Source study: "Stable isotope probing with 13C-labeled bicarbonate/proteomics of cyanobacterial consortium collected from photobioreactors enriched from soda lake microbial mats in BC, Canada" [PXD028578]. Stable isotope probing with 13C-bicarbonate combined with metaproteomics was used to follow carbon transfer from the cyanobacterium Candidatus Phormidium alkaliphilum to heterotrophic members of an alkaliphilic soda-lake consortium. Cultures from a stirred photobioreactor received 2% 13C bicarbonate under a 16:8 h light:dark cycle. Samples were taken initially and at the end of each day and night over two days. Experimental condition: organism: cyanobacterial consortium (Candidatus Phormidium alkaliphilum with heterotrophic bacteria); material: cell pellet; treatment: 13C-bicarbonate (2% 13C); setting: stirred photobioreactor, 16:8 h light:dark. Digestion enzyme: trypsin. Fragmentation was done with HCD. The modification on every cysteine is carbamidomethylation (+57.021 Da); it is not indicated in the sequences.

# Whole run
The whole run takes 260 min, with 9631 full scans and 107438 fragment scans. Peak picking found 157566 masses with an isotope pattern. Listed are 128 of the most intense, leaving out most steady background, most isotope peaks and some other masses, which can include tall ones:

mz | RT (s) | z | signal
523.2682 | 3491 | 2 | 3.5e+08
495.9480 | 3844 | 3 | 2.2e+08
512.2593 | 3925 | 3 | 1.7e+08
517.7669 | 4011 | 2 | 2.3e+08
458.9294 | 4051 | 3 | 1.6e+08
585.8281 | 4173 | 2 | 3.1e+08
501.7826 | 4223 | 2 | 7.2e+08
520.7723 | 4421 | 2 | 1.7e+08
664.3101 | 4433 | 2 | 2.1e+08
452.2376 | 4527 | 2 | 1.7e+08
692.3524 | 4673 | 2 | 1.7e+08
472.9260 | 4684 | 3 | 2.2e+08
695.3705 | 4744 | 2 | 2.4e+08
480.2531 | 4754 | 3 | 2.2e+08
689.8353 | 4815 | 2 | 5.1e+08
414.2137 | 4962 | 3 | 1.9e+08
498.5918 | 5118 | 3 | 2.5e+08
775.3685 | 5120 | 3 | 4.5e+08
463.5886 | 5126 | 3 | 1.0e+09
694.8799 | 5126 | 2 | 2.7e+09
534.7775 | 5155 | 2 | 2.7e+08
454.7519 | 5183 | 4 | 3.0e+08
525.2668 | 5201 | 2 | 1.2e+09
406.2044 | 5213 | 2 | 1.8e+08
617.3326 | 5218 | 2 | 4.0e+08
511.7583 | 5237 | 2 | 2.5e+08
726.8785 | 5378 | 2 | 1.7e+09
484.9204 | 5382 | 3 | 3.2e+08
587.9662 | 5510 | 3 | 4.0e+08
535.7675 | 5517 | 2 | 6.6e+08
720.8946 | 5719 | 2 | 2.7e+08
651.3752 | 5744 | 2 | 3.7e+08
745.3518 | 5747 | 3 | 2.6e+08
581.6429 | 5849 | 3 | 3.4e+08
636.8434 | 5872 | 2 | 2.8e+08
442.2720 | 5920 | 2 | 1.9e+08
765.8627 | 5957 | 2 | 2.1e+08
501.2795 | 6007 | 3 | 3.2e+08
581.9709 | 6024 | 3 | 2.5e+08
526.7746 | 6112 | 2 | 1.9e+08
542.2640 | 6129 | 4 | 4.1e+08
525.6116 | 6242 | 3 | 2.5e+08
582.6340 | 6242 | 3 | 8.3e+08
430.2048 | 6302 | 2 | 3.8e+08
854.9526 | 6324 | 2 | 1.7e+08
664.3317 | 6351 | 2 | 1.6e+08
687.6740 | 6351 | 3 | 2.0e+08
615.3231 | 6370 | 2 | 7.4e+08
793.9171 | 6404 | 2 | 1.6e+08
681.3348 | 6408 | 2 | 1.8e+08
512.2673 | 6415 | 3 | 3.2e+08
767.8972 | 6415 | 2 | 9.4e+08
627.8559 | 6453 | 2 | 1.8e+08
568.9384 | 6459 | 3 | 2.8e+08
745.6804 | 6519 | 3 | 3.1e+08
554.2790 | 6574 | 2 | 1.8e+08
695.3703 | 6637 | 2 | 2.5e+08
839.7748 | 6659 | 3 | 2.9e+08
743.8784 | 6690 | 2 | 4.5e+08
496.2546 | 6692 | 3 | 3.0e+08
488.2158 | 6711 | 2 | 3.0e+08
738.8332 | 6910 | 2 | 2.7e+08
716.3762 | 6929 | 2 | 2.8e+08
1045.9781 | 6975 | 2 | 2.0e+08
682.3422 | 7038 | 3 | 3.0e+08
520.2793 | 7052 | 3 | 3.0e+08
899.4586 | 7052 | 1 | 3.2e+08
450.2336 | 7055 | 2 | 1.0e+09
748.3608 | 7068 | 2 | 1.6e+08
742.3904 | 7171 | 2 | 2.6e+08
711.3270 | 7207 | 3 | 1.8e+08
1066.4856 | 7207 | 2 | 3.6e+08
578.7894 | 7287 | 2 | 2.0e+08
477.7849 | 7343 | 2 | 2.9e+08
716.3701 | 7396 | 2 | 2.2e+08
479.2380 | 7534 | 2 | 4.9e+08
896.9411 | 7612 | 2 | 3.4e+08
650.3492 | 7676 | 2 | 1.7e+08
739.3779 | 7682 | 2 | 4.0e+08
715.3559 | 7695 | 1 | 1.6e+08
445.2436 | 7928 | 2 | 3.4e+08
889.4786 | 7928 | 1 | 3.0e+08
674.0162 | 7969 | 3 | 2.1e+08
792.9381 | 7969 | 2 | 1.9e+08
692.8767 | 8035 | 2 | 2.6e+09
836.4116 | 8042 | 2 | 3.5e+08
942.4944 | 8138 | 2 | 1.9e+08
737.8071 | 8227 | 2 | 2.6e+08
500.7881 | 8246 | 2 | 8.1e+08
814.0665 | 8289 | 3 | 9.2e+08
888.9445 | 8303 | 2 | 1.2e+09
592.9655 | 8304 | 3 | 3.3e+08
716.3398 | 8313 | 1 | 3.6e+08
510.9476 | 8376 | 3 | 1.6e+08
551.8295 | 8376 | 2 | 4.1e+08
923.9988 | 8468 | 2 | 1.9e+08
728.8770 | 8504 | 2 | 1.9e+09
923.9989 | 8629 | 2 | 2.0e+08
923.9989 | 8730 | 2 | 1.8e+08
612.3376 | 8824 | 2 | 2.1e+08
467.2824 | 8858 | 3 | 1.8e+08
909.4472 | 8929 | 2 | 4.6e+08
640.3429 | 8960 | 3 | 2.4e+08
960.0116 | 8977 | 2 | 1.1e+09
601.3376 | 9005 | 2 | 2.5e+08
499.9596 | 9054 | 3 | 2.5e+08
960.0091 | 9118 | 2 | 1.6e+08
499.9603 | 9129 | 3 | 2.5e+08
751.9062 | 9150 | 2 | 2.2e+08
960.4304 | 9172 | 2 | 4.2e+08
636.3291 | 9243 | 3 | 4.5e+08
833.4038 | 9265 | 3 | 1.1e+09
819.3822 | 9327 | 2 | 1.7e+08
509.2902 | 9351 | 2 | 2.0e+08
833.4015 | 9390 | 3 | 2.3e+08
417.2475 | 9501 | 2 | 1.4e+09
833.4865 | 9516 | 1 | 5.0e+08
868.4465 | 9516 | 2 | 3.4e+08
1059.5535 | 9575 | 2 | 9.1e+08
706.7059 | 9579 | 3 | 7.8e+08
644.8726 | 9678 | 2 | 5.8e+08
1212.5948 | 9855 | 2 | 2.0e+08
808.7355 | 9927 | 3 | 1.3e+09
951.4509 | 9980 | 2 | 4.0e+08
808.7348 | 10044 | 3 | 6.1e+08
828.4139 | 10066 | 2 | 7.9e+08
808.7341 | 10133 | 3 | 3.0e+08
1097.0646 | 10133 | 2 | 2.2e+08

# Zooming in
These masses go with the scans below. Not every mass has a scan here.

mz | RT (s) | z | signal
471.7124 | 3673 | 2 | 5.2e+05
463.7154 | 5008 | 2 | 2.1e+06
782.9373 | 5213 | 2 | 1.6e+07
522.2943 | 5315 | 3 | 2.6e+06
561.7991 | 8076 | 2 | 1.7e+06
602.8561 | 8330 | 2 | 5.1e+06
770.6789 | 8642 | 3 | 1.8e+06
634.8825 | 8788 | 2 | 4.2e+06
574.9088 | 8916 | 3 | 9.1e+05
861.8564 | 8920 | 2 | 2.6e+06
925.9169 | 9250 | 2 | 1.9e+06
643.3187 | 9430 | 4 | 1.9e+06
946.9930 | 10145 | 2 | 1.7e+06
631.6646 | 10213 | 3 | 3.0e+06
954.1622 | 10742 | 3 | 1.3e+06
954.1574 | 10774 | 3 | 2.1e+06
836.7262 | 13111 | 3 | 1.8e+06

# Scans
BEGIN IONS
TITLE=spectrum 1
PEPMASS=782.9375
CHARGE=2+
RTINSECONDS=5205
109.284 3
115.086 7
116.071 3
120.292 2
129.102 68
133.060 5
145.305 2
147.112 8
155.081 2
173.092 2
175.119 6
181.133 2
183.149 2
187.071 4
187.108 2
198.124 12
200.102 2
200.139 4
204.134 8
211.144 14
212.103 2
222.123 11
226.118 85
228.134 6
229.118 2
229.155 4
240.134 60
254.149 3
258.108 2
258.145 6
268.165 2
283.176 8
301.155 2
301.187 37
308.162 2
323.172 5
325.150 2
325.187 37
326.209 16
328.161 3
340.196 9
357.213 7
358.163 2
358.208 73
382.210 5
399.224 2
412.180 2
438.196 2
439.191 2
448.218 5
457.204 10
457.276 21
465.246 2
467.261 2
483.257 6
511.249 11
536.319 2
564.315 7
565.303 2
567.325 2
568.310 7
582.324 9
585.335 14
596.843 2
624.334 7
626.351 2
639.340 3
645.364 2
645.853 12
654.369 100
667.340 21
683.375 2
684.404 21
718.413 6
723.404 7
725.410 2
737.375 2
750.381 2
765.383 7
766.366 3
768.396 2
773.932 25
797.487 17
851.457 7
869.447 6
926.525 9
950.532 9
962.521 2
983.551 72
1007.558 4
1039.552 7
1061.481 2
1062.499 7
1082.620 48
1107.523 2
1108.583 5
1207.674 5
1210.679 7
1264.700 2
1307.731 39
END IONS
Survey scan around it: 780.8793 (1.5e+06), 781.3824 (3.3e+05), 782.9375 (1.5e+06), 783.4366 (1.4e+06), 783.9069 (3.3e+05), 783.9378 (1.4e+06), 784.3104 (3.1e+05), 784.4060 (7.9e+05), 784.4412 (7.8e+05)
Match: EKPQVGEIVQVGPGK (very strong)
Peak assignments: 147.112 is y1 | 204.134 is y2 | 301.187 is y3 | 358.208 is y4 | 457.276 is y5 | 585.335 is y6 | 684.404 is y7 | 797.487 is y8 | 926.525 is y9 | 983.551 is y10 | 1082.620 is y11 | 1210.679 is y12 | 1307.731 is y13 | 654.369 is y13^2 | 718.413 is y14^2 | 258.145 is b2 | 483.257 is b4 | 582.324 is b5 | 639.340 is b6 | 1207.674 is b11 | 1264.700 is b12 | 129.102 is y1-H2O | 187.108 is y2-NH3 | 283.176 is y3-H2O | 340.196 is y4-H2O | 568.310 is y6-NH3 | 596.843 is y12-H2O^2 | 645.364 is y13-H2O^2 | 645.853 is y13-NH3^2 | 240.134 is b2-H2O | 465.246 is b4-H2O | 564.315 is b5-H2O | 565.303 is b5-NH3 | 750.381 is b7-H2O | 962.521 is b9-H2O | 624.334 is b12-NH3^2 | 773.932 is p-H2O^2 | 155.081 is internal GP | 187.071 is internal GE | 198.124 is internal PQ-CO | 200.139 is internal QV-CO | 212.103 is internal GPG | 226.118 is internal PQ | 228.134 is internal QV | 254.149 is internal VGP | 325.187 is internal PQV | 382.210 is internal PQVG | 399.224 is internal VGEI | 511.249 is internal PQVGE

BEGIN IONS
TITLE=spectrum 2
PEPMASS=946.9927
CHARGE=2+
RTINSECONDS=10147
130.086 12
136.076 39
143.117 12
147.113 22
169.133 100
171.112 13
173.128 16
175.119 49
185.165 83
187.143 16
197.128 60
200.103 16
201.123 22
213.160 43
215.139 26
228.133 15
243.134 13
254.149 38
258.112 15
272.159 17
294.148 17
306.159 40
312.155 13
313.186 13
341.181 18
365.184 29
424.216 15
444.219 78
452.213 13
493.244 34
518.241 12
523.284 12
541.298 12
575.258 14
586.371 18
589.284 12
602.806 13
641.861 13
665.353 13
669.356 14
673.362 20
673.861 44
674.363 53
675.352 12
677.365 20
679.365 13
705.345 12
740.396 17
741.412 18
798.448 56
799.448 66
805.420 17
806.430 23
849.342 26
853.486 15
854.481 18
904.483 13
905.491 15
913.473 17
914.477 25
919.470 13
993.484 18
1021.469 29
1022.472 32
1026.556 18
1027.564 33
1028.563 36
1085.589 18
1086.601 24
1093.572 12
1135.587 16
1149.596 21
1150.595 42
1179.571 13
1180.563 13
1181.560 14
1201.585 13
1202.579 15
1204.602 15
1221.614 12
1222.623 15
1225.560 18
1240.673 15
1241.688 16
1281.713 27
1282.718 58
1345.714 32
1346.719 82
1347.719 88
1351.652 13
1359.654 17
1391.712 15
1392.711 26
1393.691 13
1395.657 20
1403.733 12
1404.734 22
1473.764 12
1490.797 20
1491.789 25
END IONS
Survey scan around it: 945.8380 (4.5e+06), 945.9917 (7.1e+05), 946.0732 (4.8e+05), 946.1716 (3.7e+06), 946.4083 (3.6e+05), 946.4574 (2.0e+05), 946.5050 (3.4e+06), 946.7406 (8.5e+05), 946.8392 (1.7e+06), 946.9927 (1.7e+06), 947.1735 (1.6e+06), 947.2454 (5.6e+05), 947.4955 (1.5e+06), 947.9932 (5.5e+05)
Match: TIGLLGLTFKPDTDDMR (strong)
Peak assignments: 175.119 is y1 | 306.159 is y2 | 849.342 is y7 | 1225.560 is y10 | 1395.657 is y12 | 215.139 is b2 | 272.159 is b3 | 197.128 is b2-H2O | 254.149 is b3-H2O | 187.143 is a2

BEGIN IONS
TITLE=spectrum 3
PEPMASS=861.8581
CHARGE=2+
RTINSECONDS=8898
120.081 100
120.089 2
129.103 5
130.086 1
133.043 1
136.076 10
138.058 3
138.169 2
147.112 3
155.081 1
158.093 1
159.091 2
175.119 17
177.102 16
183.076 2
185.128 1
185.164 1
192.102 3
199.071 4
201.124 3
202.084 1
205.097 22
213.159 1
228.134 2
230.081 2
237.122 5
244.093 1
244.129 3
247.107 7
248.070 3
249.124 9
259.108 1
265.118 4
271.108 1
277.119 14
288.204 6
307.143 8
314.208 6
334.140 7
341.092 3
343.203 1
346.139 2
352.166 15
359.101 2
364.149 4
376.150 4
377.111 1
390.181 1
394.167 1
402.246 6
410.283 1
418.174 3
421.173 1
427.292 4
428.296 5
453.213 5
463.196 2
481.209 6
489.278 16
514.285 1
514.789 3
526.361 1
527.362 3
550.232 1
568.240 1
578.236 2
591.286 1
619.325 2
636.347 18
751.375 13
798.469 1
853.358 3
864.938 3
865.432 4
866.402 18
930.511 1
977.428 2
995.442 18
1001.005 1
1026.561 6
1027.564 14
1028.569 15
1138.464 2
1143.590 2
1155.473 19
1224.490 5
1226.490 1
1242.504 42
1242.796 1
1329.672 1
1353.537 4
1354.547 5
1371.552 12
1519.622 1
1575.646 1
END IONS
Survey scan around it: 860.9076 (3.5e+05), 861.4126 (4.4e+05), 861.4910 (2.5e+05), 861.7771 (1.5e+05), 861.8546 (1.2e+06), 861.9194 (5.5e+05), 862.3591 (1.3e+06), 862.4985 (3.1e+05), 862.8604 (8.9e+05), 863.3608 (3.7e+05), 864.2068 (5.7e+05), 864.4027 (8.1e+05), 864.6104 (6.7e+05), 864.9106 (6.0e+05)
Match: FGFESCEDDFSNLR (very strong)
Peak assignments: 175.119 is y1 | 288.204 is y2 | 402.246 is y3 | 489.278 is y4 | 636.347 is y5 | 751.375 is y6 | 866.402 is y7 | 995.442 is y8 | 1155.473 is y9 | 578.236 is y9^2 | 1242.504 is y10 | 1371.552 is y11 | 1575.646 is y13 | 205.097 is b2 | 352.166 is b3 | 481.209 is b4 | 568.240 is b5 | 158.093 is y1-NH3 | 619.325 is y5-NH3 | 977.428 is y8-H2O | 1224.490 is y10-H2O | 1353.537 is y11-H2O | 463.196 is b4-H2O | 550.232 is b5-H2O | 177.102 is a2 | 453.213 is a4 | 202.084 is internal SN | 228.134 is internal NL | 248.070 is internal SC | 249.124 is internal FE-CO | 259.108 is internal FE-H2O | 277.119 is internal FE | 334.140 is internal GFE | 346.139 is internal FES-H2O | 359.101 is internal ESC-H2O | 364.149 is internal FES | 377.111 is internal ESC | 421.173 is internal GFES | 120.081 is immonium F | 133.043 is immonium C(cam) | 1354.547 is y11-H2O isotope

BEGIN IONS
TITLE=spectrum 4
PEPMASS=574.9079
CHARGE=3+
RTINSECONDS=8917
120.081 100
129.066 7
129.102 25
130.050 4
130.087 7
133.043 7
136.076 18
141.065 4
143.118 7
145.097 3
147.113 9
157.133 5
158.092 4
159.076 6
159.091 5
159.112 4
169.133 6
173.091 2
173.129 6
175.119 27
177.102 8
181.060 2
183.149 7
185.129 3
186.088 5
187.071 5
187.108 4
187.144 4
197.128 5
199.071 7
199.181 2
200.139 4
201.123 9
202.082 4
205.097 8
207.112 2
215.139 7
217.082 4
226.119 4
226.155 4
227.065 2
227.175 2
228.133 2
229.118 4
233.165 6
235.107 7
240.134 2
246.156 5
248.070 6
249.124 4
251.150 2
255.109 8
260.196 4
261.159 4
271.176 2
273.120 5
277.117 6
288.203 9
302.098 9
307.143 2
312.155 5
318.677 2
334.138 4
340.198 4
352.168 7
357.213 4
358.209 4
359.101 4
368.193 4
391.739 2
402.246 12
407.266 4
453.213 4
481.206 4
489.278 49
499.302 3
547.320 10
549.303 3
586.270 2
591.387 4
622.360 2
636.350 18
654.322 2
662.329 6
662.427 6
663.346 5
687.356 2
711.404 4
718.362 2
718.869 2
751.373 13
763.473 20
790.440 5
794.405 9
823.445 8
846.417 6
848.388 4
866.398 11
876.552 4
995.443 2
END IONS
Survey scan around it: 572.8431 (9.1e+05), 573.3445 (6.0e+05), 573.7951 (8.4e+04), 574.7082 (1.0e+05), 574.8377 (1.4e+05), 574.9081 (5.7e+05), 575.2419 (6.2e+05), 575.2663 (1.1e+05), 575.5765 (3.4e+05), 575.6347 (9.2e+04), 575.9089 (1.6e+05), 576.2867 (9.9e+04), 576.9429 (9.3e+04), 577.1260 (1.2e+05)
Same neutral mass as scan 3, at another charge and at about the same time. Recurring here: scan 3's y1, y2, y3, y4, y5, y6, y7 and y8.
Match: FGFESCEDDFSNLR (very strong)
Peak assignments: 175.119 is y1 | 288.203 is y2 | 402.246 is y3 | 489.278 is y4 | 636.350 is y5 | 318.677 is y5^2 | 751.373 is y6 | 866.398 is y7 | 995.443 is y8 | 205.097 is b2 | 352.168 is b3 | 481.206 is b4 | 158.092 is y1-NH3 | 271.176 is y2-NH3 | 848.388 is y7-H2O | 177.102 is a2 | 453.213 is a4 | 334.138 is internal GFE | 120.081 is immonium F | 133.043 is immonium C(cam)

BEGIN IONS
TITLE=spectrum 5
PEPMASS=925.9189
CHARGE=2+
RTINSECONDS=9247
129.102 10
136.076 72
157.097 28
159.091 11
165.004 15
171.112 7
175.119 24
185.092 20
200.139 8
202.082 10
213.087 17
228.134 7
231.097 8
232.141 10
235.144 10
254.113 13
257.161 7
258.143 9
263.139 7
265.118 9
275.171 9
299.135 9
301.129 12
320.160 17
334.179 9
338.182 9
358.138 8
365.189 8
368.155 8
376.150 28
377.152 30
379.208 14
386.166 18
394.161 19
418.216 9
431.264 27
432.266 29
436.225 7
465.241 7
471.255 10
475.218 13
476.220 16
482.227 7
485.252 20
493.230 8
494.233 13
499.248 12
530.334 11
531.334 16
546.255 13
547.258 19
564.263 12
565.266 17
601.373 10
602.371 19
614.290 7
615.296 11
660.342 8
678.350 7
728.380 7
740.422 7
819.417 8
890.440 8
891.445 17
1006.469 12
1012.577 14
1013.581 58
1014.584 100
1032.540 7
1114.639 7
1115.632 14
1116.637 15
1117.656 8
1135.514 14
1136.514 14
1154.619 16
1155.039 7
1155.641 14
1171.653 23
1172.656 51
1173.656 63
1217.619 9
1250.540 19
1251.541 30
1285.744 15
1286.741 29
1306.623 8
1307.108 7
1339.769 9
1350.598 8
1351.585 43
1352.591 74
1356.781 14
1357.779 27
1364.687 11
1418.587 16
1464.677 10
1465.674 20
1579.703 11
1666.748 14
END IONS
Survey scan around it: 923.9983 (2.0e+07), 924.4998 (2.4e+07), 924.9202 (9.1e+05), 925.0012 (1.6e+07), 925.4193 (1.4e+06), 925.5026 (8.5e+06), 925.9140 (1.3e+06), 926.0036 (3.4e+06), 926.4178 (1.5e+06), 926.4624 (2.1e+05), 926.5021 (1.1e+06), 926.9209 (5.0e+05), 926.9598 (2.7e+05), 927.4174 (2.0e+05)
Match: SPSNLTDEDYLEFYR via the M+2 peak (strong)
Peak assignments: 175.119 is y1 | 338.182 is y2 | 485.252 is y3 | 614.290 is y4 | 890.440 is y6 | 1350.598 is y10 | 185.092 is b2 | 386.166 is b4 | 499.248 is b5 | 494.233 is y7-H2O^2 | 254.113 is b3-H2O | 368.155 is b4-H2O | 482.227 is b5-NH3 | 157.097 is a2 | 471.255 is a5 | 136.076 is immonium Y | 615.296 is y4 isotope | 891.445 is y6 isotope

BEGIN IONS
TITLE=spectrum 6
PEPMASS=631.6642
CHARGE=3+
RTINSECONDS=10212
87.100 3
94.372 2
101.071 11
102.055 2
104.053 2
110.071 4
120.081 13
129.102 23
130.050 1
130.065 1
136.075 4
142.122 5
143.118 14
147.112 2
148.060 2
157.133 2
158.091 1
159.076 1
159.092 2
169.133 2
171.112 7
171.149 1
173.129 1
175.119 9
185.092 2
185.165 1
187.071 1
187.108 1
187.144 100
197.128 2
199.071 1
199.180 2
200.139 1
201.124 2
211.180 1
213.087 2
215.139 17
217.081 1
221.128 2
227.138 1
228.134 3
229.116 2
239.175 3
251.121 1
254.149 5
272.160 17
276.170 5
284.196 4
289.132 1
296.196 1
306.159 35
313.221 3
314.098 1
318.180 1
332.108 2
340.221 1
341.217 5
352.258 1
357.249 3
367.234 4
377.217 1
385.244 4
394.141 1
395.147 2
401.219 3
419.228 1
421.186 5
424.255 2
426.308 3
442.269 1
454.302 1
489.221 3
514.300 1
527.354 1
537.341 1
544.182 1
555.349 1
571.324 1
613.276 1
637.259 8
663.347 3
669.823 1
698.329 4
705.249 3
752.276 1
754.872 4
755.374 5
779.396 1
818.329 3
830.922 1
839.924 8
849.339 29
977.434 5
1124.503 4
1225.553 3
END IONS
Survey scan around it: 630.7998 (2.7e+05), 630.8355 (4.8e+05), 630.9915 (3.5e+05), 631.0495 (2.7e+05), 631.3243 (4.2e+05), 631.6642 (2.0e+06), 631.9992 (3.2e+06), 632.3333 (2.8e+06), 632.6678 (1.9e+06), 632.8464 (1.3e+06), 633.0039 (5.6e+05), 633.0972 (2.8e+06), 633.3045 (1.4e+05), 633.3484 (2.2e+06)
The same neutral mass as scan 2, in a different charge state. The peaks in common include that scan's b2, b3, y1, y2, y7 and y10.
Match: TIGLLGLTFKPDTDDMR (very strong)
Peak assignments: 175.119 is y1 | 306.159 is y2 | 421.186 is y3 | 637.259 is y5 | 849.339 is y7 | 977.434 is y8 | 489.221 is y8^2 | 1124.503 is y9 | 1225.553 is y10 | 613.276 is y10^2 | 669.823 is y11^2 | 698.329 is y12^2 | 754.872 is y13^2 | 839.924 is y15^2 | 215.139 is b2 | 272.160 is b3 | 385.244 is b4 | 555.349 is b6 | 158.091 is y1-NH3 | 289.132 is y2-NH3 | 830.922 is y15-H2O^2 | 197.128 is b2-H2O | 254.149 is b3-H2O | 367.234 is b4-H2O | 537.341 is b6-H2O | 187.144 is a2 | 357.249 is a4 | 527.354 is a6 | 143.118 is internal IG-CO | 171.112 is internal IG | 185.092 is internal PD-CO | 199.071 is internal DT-H2O | 213.087 is internal PD | 217.081 is internal DT | 276.170 is internal FK | 284.196 is internal IGL | 314.098 is internal DTD-H2O | 332.108 is internal DTD | 341.217 is internal GLLG | 377.217 is internal TFK | 419.228 is internal GLTF | 104.053 is immonium M | 120.081 is immonium F | 755.374 is y13^2 isotope

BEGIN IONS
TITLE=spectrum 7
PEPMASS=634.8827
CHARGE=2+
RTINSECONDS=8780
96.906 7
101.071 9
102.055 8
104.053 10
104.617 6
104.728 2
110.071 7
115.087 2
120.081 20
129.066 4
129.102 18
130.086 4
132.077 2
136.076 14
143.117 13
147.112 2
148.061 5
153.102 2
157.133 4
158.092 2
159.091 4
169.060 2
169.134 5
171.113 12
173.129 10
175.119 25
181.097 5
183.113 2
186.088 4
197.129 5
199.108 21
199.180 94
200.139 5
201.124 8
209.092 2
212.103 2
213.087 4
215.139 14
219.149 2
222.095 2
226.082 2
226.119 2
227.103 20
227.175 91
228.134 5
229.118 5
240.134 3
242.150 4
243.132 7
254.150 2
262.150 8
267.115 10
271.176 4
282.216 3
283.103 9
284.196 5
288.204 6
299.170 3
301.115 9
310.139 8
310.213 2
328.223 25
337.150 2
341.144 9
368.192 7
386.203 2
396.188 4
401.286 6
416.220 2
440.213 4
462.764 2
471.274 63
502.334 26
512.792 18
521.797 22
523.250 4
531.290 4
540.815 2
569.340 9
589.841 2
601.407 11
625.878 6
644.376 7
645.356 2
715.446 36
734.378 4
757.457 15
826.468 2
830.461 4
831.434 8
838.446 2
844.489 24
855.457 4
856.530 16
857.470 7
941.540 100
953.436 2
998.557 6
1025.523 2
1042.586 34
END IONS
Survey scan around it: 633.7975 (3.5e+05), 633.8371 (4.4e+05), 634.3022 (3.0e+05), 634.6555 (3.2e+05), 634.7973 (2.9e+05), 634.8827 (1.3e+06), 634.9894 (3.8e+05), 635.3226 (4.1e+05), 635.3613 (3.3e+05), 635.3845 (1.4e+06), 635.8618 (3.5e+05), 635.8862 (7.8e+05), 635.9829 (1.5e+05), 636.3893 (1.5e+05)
Match: LLTPENVTLLR (very strong)
Peak assignments: 175.119 is y1 | 288.204 is y2 | 401.286 is y3 | 502.334 is y4 | 601.407 is y5 | 715.446 is y6 | 844.489 is y7 | 941.540 is y8 | 471.274 is y8^2 | 1042.586 is y9 | 521.797 is y9^2 | 227.175 is b2 | 328.223 is b3 | 158.092 is y1-NH3 | 271.176 is y2-NH3 | 462.764 is y8-NH3^2 | 512.792 is y9-H2O^2 | 569.340 is y10-H2O^2 | 310.213 is b3-H2O | 199.180 is a2 | 625.878 is p-H2O^2 | 171.113 is internal TP-CO | 173.129 is internal VT-CO | 181.097 is internal TP-H2O | 183.113 is internal VT-H2O | 197.129 is internal LT-H2O | 199.108 is internal TP | 201.124 is internal VT | 209.092 is internal PE-H2O | 215.139 is internal LT | 227.103 is internal PE | 341.144 is internal PEN | 440.213 is internal PENV | 102.055 is immonium E

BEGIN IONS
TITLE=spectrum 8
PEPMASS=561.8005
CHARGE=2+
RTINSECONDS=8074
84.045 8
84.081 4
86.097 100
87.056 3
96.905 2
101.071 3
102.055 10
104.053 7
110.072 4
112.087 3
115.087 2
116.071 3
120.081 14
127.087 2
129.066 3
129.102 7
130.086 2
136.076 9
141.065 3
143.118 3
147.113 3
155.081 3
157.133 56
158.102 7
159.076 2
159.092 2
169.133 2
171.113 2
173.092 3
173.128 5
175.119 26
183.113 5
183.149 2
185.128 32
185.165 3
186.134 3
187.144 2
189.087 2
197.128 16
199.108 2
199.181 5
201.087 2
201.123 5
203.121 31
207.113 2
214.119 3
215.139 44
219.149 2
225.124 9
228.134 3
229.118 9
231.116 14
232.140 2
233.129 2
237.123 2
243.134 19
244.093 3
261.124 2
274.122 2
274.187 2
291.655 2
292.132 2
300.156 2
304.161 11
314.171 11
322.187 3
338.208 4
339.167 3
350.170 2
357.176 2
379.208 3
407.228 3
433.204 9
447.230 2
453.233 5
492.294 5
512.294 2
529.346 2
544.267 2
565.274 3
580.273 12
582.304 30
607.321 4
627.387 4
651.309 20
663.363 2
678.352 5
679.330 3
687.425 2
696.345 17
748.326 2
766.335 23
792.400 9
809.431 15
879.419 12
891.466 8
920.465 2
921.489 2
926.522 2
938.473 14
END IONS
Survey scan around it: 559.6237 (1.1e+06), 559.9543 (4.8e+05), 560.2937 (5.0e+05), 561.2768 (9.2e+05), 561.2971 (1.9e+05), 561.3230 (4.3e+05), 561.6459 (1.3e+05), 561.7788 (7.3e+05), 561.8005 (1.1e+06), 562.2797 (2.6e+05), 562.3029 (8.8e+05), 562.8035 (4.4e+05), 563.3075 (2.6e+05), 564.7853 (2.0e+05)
Match: ALELNPYFR (very strong)
Peak assignments: 175.119 is y1 | 322.187 is y2 | 582.304 is y4 | 291.655 is y4^2 | 696.345 is y5 | 809.431 is y6 | 938.473 is y7 | 185.128 is b2 | 314.171 is b3 | 565.274 is y4-NH3 | 792.400 is y6-NH3 | 920.465 is y7-H2O | 157.133 is a2 | 215.139 is internal LE-CO | 225.124 is internal LE-H2O | 228.134 is internal LN | 233.129 is internal PY-CO | 243.134 is internal LE | 261.124 is internal PY | 339.167 is internal ELN-H2O | 357.176 is internal ELN | 84.045 is immonium E-H2O | 86.097 is immonium L/I | 87.056 is immonium N | 102.055 is immonium E | 112.087 is immonium R-NH3 | 120.081 is immonium F | 136.076 is immonium Y | 186.134 is b2 isotope

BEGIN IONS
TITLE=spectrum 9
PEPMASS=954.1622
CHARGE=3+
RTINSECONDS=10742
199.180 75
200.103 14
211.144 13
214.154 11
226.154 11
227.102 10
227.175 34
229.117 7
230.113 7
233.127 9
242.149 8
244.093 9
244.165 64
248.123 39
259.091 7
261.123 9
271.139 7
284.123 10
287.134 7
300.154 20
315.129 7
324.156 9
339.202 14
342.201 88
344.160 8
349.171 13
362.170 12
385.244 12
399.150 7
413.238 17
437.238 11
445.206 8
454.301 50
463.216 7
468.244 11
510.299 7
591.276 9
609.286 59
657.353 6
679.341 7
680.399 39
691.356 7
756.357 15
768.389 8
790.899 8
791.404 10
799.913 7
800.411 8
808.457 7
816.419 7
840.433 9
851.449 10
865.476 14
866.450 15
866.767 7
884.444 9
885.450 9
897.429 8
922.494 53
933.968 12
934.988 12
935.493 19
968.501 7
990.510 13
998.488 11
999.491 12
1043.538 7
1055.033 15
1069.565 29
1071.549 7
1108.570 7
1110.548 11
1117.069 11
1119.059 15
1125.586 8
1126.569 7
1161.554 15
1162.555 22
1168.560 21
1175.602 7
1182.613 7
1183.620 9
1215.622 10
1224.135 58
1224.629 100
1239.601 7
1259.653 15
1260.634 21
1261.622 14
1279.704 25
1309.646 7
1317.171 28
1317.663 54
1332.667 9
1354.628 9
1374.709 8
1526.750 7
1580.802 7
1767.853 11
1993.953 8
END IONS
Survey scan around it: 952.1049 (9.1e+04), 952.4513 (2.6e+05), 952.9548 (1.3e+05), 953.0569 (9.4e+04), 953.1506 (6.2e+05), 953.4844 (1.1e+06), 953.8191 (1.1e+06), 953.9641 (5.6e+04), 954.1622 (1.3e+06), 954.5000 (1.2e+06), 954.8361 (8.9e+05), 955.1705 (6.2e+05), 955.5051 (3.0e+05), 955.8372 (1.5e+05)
Match: ILDAPIQELNSDRDPLFGGGAPEPLPK via the M+1 peak (strong)
Peak assignments: 244.165 is y2 | 454.301 is y4 | 680.399 is y6 | 808.457 is y8 | 865.476 is y9 | 922.494 is y10 | 1069.565 is y11 | 1279.704 is y13 | 933.968 is y18^2 | 990.510 is y19^2 | 1119.059 is y21^2 | 1175.602 is y22^2 | 1224.135 is y23^2 | 1259.653 is y24^2 | 1317.171 is y25^2 | 227.175 is b2 | 342.201 is b3 | 413.238 is b4 | 1580.802 is b14 | 790.899 is b14^2 | 1055.033 is b20^2 | 226.154 is y2-H2O | 1110.548 is y21-NH3^2 | 1215.622 is y23-NH3^2 | 199.180 is a2 | 385.244 is a4 | 211.144 is internal PI | 214.154 is internal IQ-CO | 227.102 is internal PE | 229.117 is internal LD | 242.149 is internal IQ | 284.123 is internal DAP | 300.154 is internal LDA | 324.156 is internal PEP | 339.202 is internal PIQ | 437.238 is internal PEPL | 468.244 is internal PIQE | 791.404 is b14^2 isotope | 1224.629 is y23^2 isotope | 1317.663 is y25^2 isotope

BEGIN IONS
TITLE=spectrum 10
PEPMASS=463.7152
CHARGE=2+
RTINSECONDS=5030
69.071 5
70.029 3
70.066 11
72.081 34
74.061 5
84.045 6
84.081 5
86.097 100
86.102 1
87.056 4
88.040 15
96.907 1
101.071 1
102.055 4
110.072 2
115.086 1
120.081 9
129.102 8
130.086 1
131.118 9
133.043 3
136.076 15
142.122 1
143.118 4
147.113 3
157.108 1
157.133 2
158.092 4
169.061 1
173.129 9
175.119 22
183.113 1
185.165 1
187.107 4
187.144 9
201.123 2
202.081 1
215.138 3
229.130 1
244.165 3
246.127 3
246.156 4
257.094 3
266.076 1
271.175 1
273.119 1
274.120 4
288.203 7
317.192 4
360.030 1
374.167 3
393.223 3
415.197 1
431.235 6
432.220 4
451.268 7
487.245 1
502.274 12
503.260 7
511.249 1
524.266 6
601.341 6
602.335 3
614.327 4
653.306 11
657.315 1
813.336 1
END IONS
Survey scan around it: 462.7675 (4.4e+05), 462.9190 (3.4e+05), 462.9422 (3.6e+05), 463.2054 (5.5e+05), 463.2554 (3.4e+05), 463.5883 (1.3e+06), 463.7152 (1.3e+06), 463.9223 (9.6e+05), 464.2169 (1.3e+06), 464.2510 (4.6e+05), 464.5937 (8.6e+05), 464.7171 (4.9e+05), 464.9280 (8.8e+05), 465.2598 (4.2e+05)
Match: ICEMFAR (very strong)
Peak assignments: 175.119 is y1 | 246.156 is y2 | 393.223 is y3 | 524.266 is y4 | 653.306 is y5 | 813.336 is y6 | 274.120 is b2 | 157.108 is y1-H2O | 158.092 is y1-NH3 | 229.130 is y2-NH3 | 246.127 is a2 | 84.045 is immonium E-H2O | 86.097 is immonium L/I | 102.055 is immonium E | 120.081 is immonium F | 133.043 is immonium C(cam)
Likely interfering peptide: ITSNASTIVANAAR (3+, m/z 463.59): 215.138 is b2 | 317.192 is y3 | 431.235 is y4 | 502.274 is y5 | 601.341 is y6

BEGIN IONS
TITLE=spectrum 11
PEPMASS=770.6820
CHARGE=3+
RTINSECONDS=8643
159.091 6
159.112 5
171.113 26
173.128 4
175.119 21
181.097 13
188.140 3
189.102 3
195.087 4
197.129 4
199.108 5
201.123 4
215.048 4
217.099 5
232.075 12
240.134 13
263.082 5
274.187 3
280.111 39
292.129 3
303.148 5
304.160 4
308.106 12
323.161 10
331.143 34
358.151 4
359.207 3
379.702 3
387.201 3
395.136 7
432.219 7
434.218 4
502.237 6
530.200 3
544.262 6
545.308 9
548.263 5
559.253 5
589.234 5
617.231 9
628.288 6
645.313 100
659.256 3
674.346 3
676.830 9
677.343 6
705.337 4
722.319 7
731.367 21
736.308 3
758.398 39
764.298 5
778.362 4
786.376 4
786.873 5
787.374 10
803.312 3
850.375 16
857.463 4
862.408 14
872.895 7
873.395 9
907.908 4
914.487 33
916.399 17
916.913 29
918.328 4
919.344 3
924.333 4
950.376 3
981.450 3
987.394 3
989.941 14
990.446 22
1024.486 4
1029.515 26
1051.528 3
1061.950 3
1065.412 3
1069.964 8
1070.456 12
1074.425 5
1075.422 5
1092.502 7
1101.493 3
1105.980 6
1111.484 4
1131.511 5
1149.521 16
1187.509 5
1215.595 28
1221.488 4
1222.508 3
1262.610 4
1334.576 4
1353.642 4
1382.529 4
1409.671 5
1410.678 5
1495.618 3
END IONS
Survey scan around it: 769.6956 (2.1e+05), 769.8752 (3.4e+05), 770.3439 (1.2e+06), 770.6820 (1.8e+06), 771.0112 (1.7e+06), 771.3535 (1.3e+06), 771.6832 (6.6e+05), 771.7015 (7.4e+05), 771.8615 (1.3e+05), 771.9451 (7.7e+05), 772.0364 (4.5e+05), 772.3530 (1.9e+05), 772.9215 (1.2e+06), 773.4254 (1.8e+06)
Match: VACFSGDYGHWDGVLPNCVR via the M+1 peak (very strong)
Peak assignments: 175.119 is y1 | 274.187 is y2 | 434.218 is y3 | 548.263 is y4 | 645.313 is y5 | 323.161 is y5^2 | 758.398 is y6 | 379.702 is y6^2 | 857.463 is y7 | 914.487 is y8 | 1029.515 is y9 | 1215.595 is y10 | 676.830 is y11^2 | 1409.671 is y12 | 705.337 is y12^2 | 786.873 is y13^2 | 872.895 is y15^2 | 989.941 is y17^2 | 1069.964 is y18^2 | 171.113 is b2 | 331.143 is b3 | 628.288 is y5-NH3 | 778.362 is y13-NH3^2 | 303.148 is a3 | 195.087 is internal GH | 232.075 is internal AC | 280.111 is internal CF-CO | 292.129 is internal FSG | 308.106 is internal CF | 358.151 is internal YGH | 395.136 is internal CFS | 159.091 is immonium W | 787.374 is y13^2 isotope | 873.395 is y15^2 isotope | 990.446 is y17^2 isotope | 1070.456 is y18^2 isotope | 1410.678 is y12 isotope

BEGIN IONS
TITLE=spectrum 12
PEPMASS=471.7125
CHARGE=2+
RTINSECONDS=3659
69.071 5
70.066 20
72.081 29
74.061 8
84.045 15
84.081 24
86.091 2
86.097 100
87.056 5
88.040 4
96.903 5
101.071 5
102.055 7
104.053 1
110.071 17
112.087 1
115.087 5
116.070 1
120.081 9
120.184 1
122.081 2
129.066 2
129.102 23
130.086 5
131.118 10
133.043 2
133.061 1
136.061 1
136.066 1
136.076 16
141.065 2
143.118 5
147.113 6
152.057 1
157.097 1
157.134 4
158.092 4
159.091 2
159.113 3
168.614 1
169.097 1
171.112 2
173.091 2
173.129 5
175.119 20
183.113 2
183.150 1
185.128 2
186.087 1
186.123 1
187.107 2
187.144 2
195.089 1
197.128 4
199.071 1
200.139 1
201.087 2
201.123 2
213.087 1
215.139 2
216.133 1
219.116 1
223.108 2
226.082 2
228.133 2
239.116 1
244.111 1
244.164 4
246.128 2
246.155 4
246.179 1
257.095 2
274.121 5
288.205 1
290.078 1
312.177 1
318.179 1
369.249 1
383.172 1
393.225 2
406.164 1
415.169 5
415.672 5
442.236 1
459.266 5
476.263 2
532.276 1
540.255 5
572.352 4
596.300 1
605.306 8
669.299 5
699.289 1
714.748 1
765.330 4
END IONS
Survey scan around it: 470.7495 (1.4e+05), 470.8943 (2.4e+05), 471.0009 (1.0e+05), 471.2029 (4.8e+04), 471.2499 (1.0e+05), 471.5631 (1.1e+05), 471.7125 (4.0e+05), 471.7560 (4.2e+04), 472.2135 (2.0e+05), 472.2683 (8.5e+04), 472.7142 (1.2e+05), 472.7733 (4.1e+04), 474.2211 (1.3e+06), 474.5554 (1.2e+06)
Relative to scan 10, this peptide measures about 15.99 Da heavier. Recurring here: that scan's b2, y1, y2 and y3. Shifted by that mass: scan 10's y4 to 540.255, y5 to 669.299.
Match: ICEM[+15.9949]FAR (very strong)
Peak assignments: 175.119 is y1 | 246.155 is y2 | 393.225 is y3 | 540.255 is y4 | 669.299 is y5 | 415.169 is y6^2 | 274.121 is b2 | 158.092 is y1-NH3 | 476.263 is y4-CH4SO | 605.306 is y5-CH4SO | 765.330 is y6-CH4SO | 383.172 is y6-CH4SO^2 | 406.164 is y6-H2O^2 | 246.128 is a2 | 84.045 is immonium E-H2O | 86.097 is immonium L/I | 102.055 is immonium E | 104.053 is immonium M | 112.087 is immonium R-NH3 | 120.081 is immonium F | 133.043 is immonium C(cam) | 415.672 is y6^2 isotope

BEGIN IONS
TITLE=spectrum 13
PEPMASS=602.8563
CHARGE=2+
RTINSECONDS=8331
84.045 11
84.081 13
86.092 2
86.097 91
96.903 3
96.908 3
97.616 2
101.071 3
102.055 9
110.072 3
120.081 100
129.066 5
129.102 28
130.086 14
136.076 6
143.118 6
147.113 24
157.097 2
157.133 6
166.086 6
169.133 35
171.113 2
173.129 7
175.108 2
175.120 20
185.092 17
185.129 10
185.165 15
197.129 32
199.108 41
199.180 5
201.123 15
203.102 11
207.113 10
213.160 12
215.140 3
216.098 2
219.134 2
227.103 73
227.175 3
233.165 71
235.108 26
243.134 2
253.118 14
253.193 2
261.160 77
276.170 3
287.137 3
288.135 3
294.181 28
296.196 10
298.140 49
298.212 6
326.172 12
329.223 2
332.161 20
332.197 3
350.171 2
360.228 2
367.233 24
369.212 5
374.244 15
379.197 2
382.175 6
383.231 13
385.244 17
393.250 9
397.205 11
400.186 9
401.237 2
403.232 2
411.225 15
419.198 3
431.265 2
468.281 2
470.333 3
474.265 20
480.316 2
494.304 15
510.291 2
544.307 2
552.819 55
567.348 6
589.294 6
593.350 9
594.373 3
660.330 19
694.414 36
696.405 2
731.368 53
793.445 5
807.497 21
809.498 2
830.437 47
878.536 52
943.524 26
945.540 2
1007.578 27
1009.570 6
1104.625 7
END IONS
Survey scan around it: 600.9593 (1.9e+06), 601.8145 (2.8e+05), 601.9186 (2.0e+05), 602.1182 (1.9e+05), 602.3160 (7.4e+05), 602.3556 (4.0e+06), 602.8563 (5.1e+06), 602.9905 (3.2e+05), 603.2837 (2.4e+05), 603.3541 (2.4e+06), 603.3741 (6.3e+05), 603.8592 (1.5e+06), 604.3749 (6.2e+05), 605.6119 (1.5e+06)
Match: VPEAITVTVFK via the M+1 peak (very strong)
Peak assignments: 147.113 is y1 | 294.181 is y2 | 393.250 is y3 | 694.414 is y6 | 807.497 is y7 | 878.536 is y8 | 1007.578 is y9 | 1104.625 is y10 | 552.819 is y10^2 | 197.129 is b2 | 326.172 is b3 | 397.205 is b4 | 510.291 is b5 | 129.102 is y1-H2O | 130.086 is y1-NH3 | 276.170 is y2-H2O | 544.307 is y10-NH3^2 | 379.197 is b4-H2O | 793.445 is b8-H2O | 169.133 is a2 | 369.212 is a4 | 593.350 is p-H2O^2 | 298.140 is internal PEA | 385.244 is internal AITV | 401.237 is internal TVTV | 411.225 is internal PEAI | 84.045 is immonium E-H2O | 84.081 is immonium K-NH3 | 86.097 is immonium L/I | 102.055 is immonium E | 120.081 is immonium F

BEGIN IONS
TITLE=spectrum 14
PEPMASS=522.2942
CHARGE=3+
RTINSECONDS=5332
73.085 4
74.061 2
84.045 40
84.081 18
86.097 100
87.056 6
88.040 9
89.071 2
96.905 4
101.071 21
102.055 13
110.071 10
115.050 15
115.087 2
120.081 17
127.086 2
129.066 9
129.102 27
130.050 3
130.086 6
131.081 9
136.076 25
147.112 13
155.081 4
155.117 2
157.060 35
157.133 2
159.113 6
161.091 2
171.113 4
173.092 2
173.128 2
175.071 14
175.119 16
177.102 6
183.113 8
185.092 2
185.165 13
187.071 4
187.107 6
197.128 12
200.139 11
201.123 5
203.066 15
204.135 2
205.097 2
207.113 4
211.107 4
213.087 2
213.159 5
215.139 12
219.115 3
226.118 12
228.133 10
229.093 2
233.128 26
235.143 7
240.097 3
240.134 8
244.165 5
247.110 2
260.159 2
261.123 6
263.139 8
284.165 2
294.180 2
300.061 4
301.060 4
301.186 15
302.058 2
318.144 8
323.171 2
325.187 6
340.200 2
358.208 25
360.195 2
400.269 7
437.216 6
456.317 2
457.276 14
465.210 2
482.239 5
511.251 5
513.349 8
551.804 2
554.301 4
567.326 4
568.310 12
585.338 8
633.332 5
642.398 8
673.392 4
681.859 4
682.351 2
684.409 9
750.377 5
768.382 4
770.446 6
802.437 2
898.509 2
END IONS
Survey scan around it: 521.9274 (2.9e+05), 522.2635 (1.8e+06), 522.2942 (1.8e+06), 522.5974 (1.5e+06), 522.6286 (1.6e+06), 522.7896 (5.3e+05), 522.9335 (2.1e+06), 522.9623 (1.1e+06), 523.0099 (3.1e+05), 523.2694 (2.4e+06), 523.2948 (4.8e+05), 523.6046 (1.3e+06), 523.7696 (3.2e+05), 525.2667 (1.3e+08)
Same neutral mass as scan 1, in a different charge state, but 2 min later. The peaks in common include scan 1's y1, y2, y3, y4, y5, y6 and y7.
Match: EKPQVGEIVQVGPGK (very strong)
Peak assignments: 147.112 is y1 | 74.061 is y1^2 | 204.135 is y2 | 301.186 is y3 | 358.208 is y4 | 457.276 is y5 | 585.338 is y6 | 684.409 is y7 | 768.382 is b7 | 129.102 is y1-H2O | 130.086 is y1-NH3 | 187.107 is y2-NH3 | 284.165 is y3-NH3 | 340.200 is y4-H2O | 568.310 is y6-NH3 | 240.134 is b2-H2O | 233.128 is b4-H2O^2 | 750.377 is b7-H2O | 102.055 is a1 | 325.187 is internal PQV | 511.251 is internal PQVGE | 84.045 is immonium E-H2O | 84.081 is immonium K-NH3 | 86.097 is immonium L/I | 101.071 is immonium Q

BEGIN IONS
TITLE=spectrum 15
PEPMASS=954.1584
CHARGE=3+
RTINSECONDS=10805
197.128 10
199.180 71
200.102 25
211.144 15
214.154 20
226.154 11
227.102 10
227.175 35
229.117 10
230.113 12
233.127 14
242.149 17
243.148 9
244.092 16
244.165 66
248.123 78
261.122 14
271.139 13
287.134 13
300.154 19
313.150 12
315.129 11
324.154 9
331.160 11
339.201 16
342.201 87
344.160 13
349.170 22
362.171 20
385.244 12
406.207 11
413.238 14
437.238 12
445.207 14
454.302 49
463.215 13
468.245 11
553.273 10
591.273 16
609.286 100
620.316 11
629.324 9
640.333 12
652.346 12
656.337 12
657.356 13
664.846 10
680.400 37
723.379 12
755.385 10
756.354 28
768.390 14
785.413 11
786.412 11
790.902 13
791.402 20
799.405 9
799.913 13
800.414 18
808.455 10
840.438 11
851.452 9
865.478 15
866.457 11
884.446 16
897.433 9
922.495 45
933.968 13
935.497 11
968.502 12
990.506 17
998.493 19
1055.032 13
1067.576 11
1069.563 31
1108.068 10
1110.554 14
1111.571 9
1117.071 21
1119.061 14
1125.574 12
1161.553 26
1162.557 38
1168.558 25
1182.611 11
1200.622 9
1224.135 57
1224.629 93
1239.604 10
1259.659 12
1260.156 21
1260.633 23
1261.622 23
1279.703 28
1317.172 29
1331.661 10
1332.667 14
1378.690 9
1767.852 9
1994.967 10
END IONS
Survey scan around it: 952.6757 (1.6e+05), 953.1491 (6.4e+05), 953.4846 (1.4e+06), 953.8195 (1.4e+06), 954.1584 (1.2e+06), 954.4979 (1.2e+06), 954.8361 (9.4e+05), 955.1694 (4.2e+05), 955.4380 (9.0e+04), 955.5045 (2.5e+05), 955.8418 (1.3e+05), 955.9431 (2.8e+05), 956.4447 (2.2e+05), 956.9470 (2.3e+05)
Match: ILDAPIQELNSDRDPLFGGGAPEPLPK via the M+1 peak (strong)
Peak assignments: 244.165 is y2 | 454.302 is y4 | 680.400 is y6 | 808.455 is y8 | 865.478 is y9 | 922.495 is y10 | 1069.563 is y11 | 1279.703 is y13 | 933.968 is y18^2 | 990.506 is y19^2 | 1119.061 is y21^2 | 1224.135 is y23^2 | 1259.659 is y24^2 | 1317.172 is y25^2 | 227.175 is b2 | 342.201 is b3 | 413.238 is b4 | 790.902 is b14^2 | 1055.032 is b20^2 | 226.154 is y2-H2O | 1110.554 is y21-NH3^2 | 199.180 is a2 | 385.244 is a4 | 300.154 is internal LDA | 324.154 is internal PEP | 339.201 is internal PIQ | 437.238 is internal PEPL | 468.245 is internal PIQE | 791.402 is b14^2 isotope | 1224.629 is y23^2 isotope | 1260.156 is y24^2 isotope

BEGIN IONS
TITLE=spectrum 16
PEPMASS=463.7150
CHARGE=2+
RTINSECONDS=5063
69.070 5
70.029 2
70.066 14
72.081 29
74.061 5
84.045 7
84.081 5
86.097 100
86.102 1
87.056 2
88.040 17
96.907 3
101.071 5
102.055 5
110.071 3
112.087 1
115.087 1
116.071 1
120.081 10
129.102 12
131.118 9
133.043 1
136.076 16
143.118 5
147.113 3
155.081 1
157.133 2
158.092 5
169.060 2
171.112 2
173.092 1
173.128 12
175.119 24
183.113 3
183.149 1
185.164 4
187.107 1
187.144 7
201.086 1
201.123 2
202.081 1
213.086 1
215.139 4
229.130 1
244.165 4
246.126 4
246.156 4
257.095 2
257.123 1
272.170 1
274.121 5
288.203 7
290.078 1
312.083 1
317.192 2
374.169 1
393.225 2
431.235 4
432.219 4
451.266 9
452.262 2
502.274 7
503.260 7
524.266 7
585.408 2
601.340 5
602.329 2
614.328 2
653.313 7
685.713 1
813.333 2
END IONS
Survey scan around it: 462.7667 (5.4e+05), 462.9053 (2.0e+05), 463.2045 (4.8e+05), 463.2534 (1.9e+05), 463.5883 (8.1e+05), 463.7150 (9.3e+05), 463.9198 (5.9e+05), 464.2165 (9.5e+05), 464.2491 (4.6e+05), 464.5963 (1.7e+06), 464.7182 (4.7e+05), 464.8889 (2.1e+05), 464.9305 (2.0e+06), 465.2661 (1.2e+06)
The same precursor as scan 10. The peaks in common include that scan's b2, y1, y2, y3, y4, y5 and y6.
Match: ICEMFAR (very strong)
Peak assignments: 175.119 is y1 | 246.156 is y2 | 393.225 is y3 | 524.266 is y4 | 653.313 is y5 | 813.333 is y6 | 274.121 is b2 | 158.092 is y1-NH3 | 229.130 is y2-NH3 | 246.126 is a2 | 84.045 is immonium E-H2O | 86.097 is immonium L/I | 102.055 is immonium E | 112.087 is immonium R-NH3 | 120.081 is immonium F | 133.043 is immonium C(cam)
Likely interfering peptide: ITSNASTIVANAAR (3+, m/z 463.59): 215.139 is b2 | 317.192 is y3 | 431.235 is y4 | 502.274 is y5 | 601.340 is y6

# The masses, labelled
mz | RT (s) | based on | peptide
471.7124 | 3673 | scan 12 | ICEM[+15.9949]FAR
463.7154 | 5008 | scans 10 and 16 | ICEMFAR
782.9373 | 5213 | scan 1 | EKPQVGEIVQVGPGK
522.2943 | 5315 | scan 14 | EKPQVGEIVQVGPGK
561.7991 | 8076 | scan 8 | ALELNPYFR
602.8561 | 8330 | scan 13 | VPEAITVTVFK via the M+1 peak
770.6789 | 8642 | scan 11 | VACFSGDYGHWDGVLPNCVR via the M+1 peak
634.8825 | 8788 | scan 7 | LLTPENVTLLR
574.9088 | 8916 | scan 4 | FGFESCEDDFSNLR
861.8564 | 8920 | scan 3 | FGFESCEDDFSNLR
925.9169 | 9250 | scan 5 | SPSNLTDEDYLEFYR via the M+2 peak
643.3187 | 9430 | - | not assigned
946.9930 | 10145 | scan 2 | TIGLLGLTFKPDTDDMR
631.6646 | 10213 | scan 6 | TIGLLGLTFKPDTDDMR
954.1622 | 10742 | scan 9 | ILDAPIQELNSDRDPLFGGGAPEPLPK via the M+1 peak
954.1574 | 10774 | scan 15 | ILDAPIQELNSDRDPLFGGGAPEPLPK via the M+1 peak
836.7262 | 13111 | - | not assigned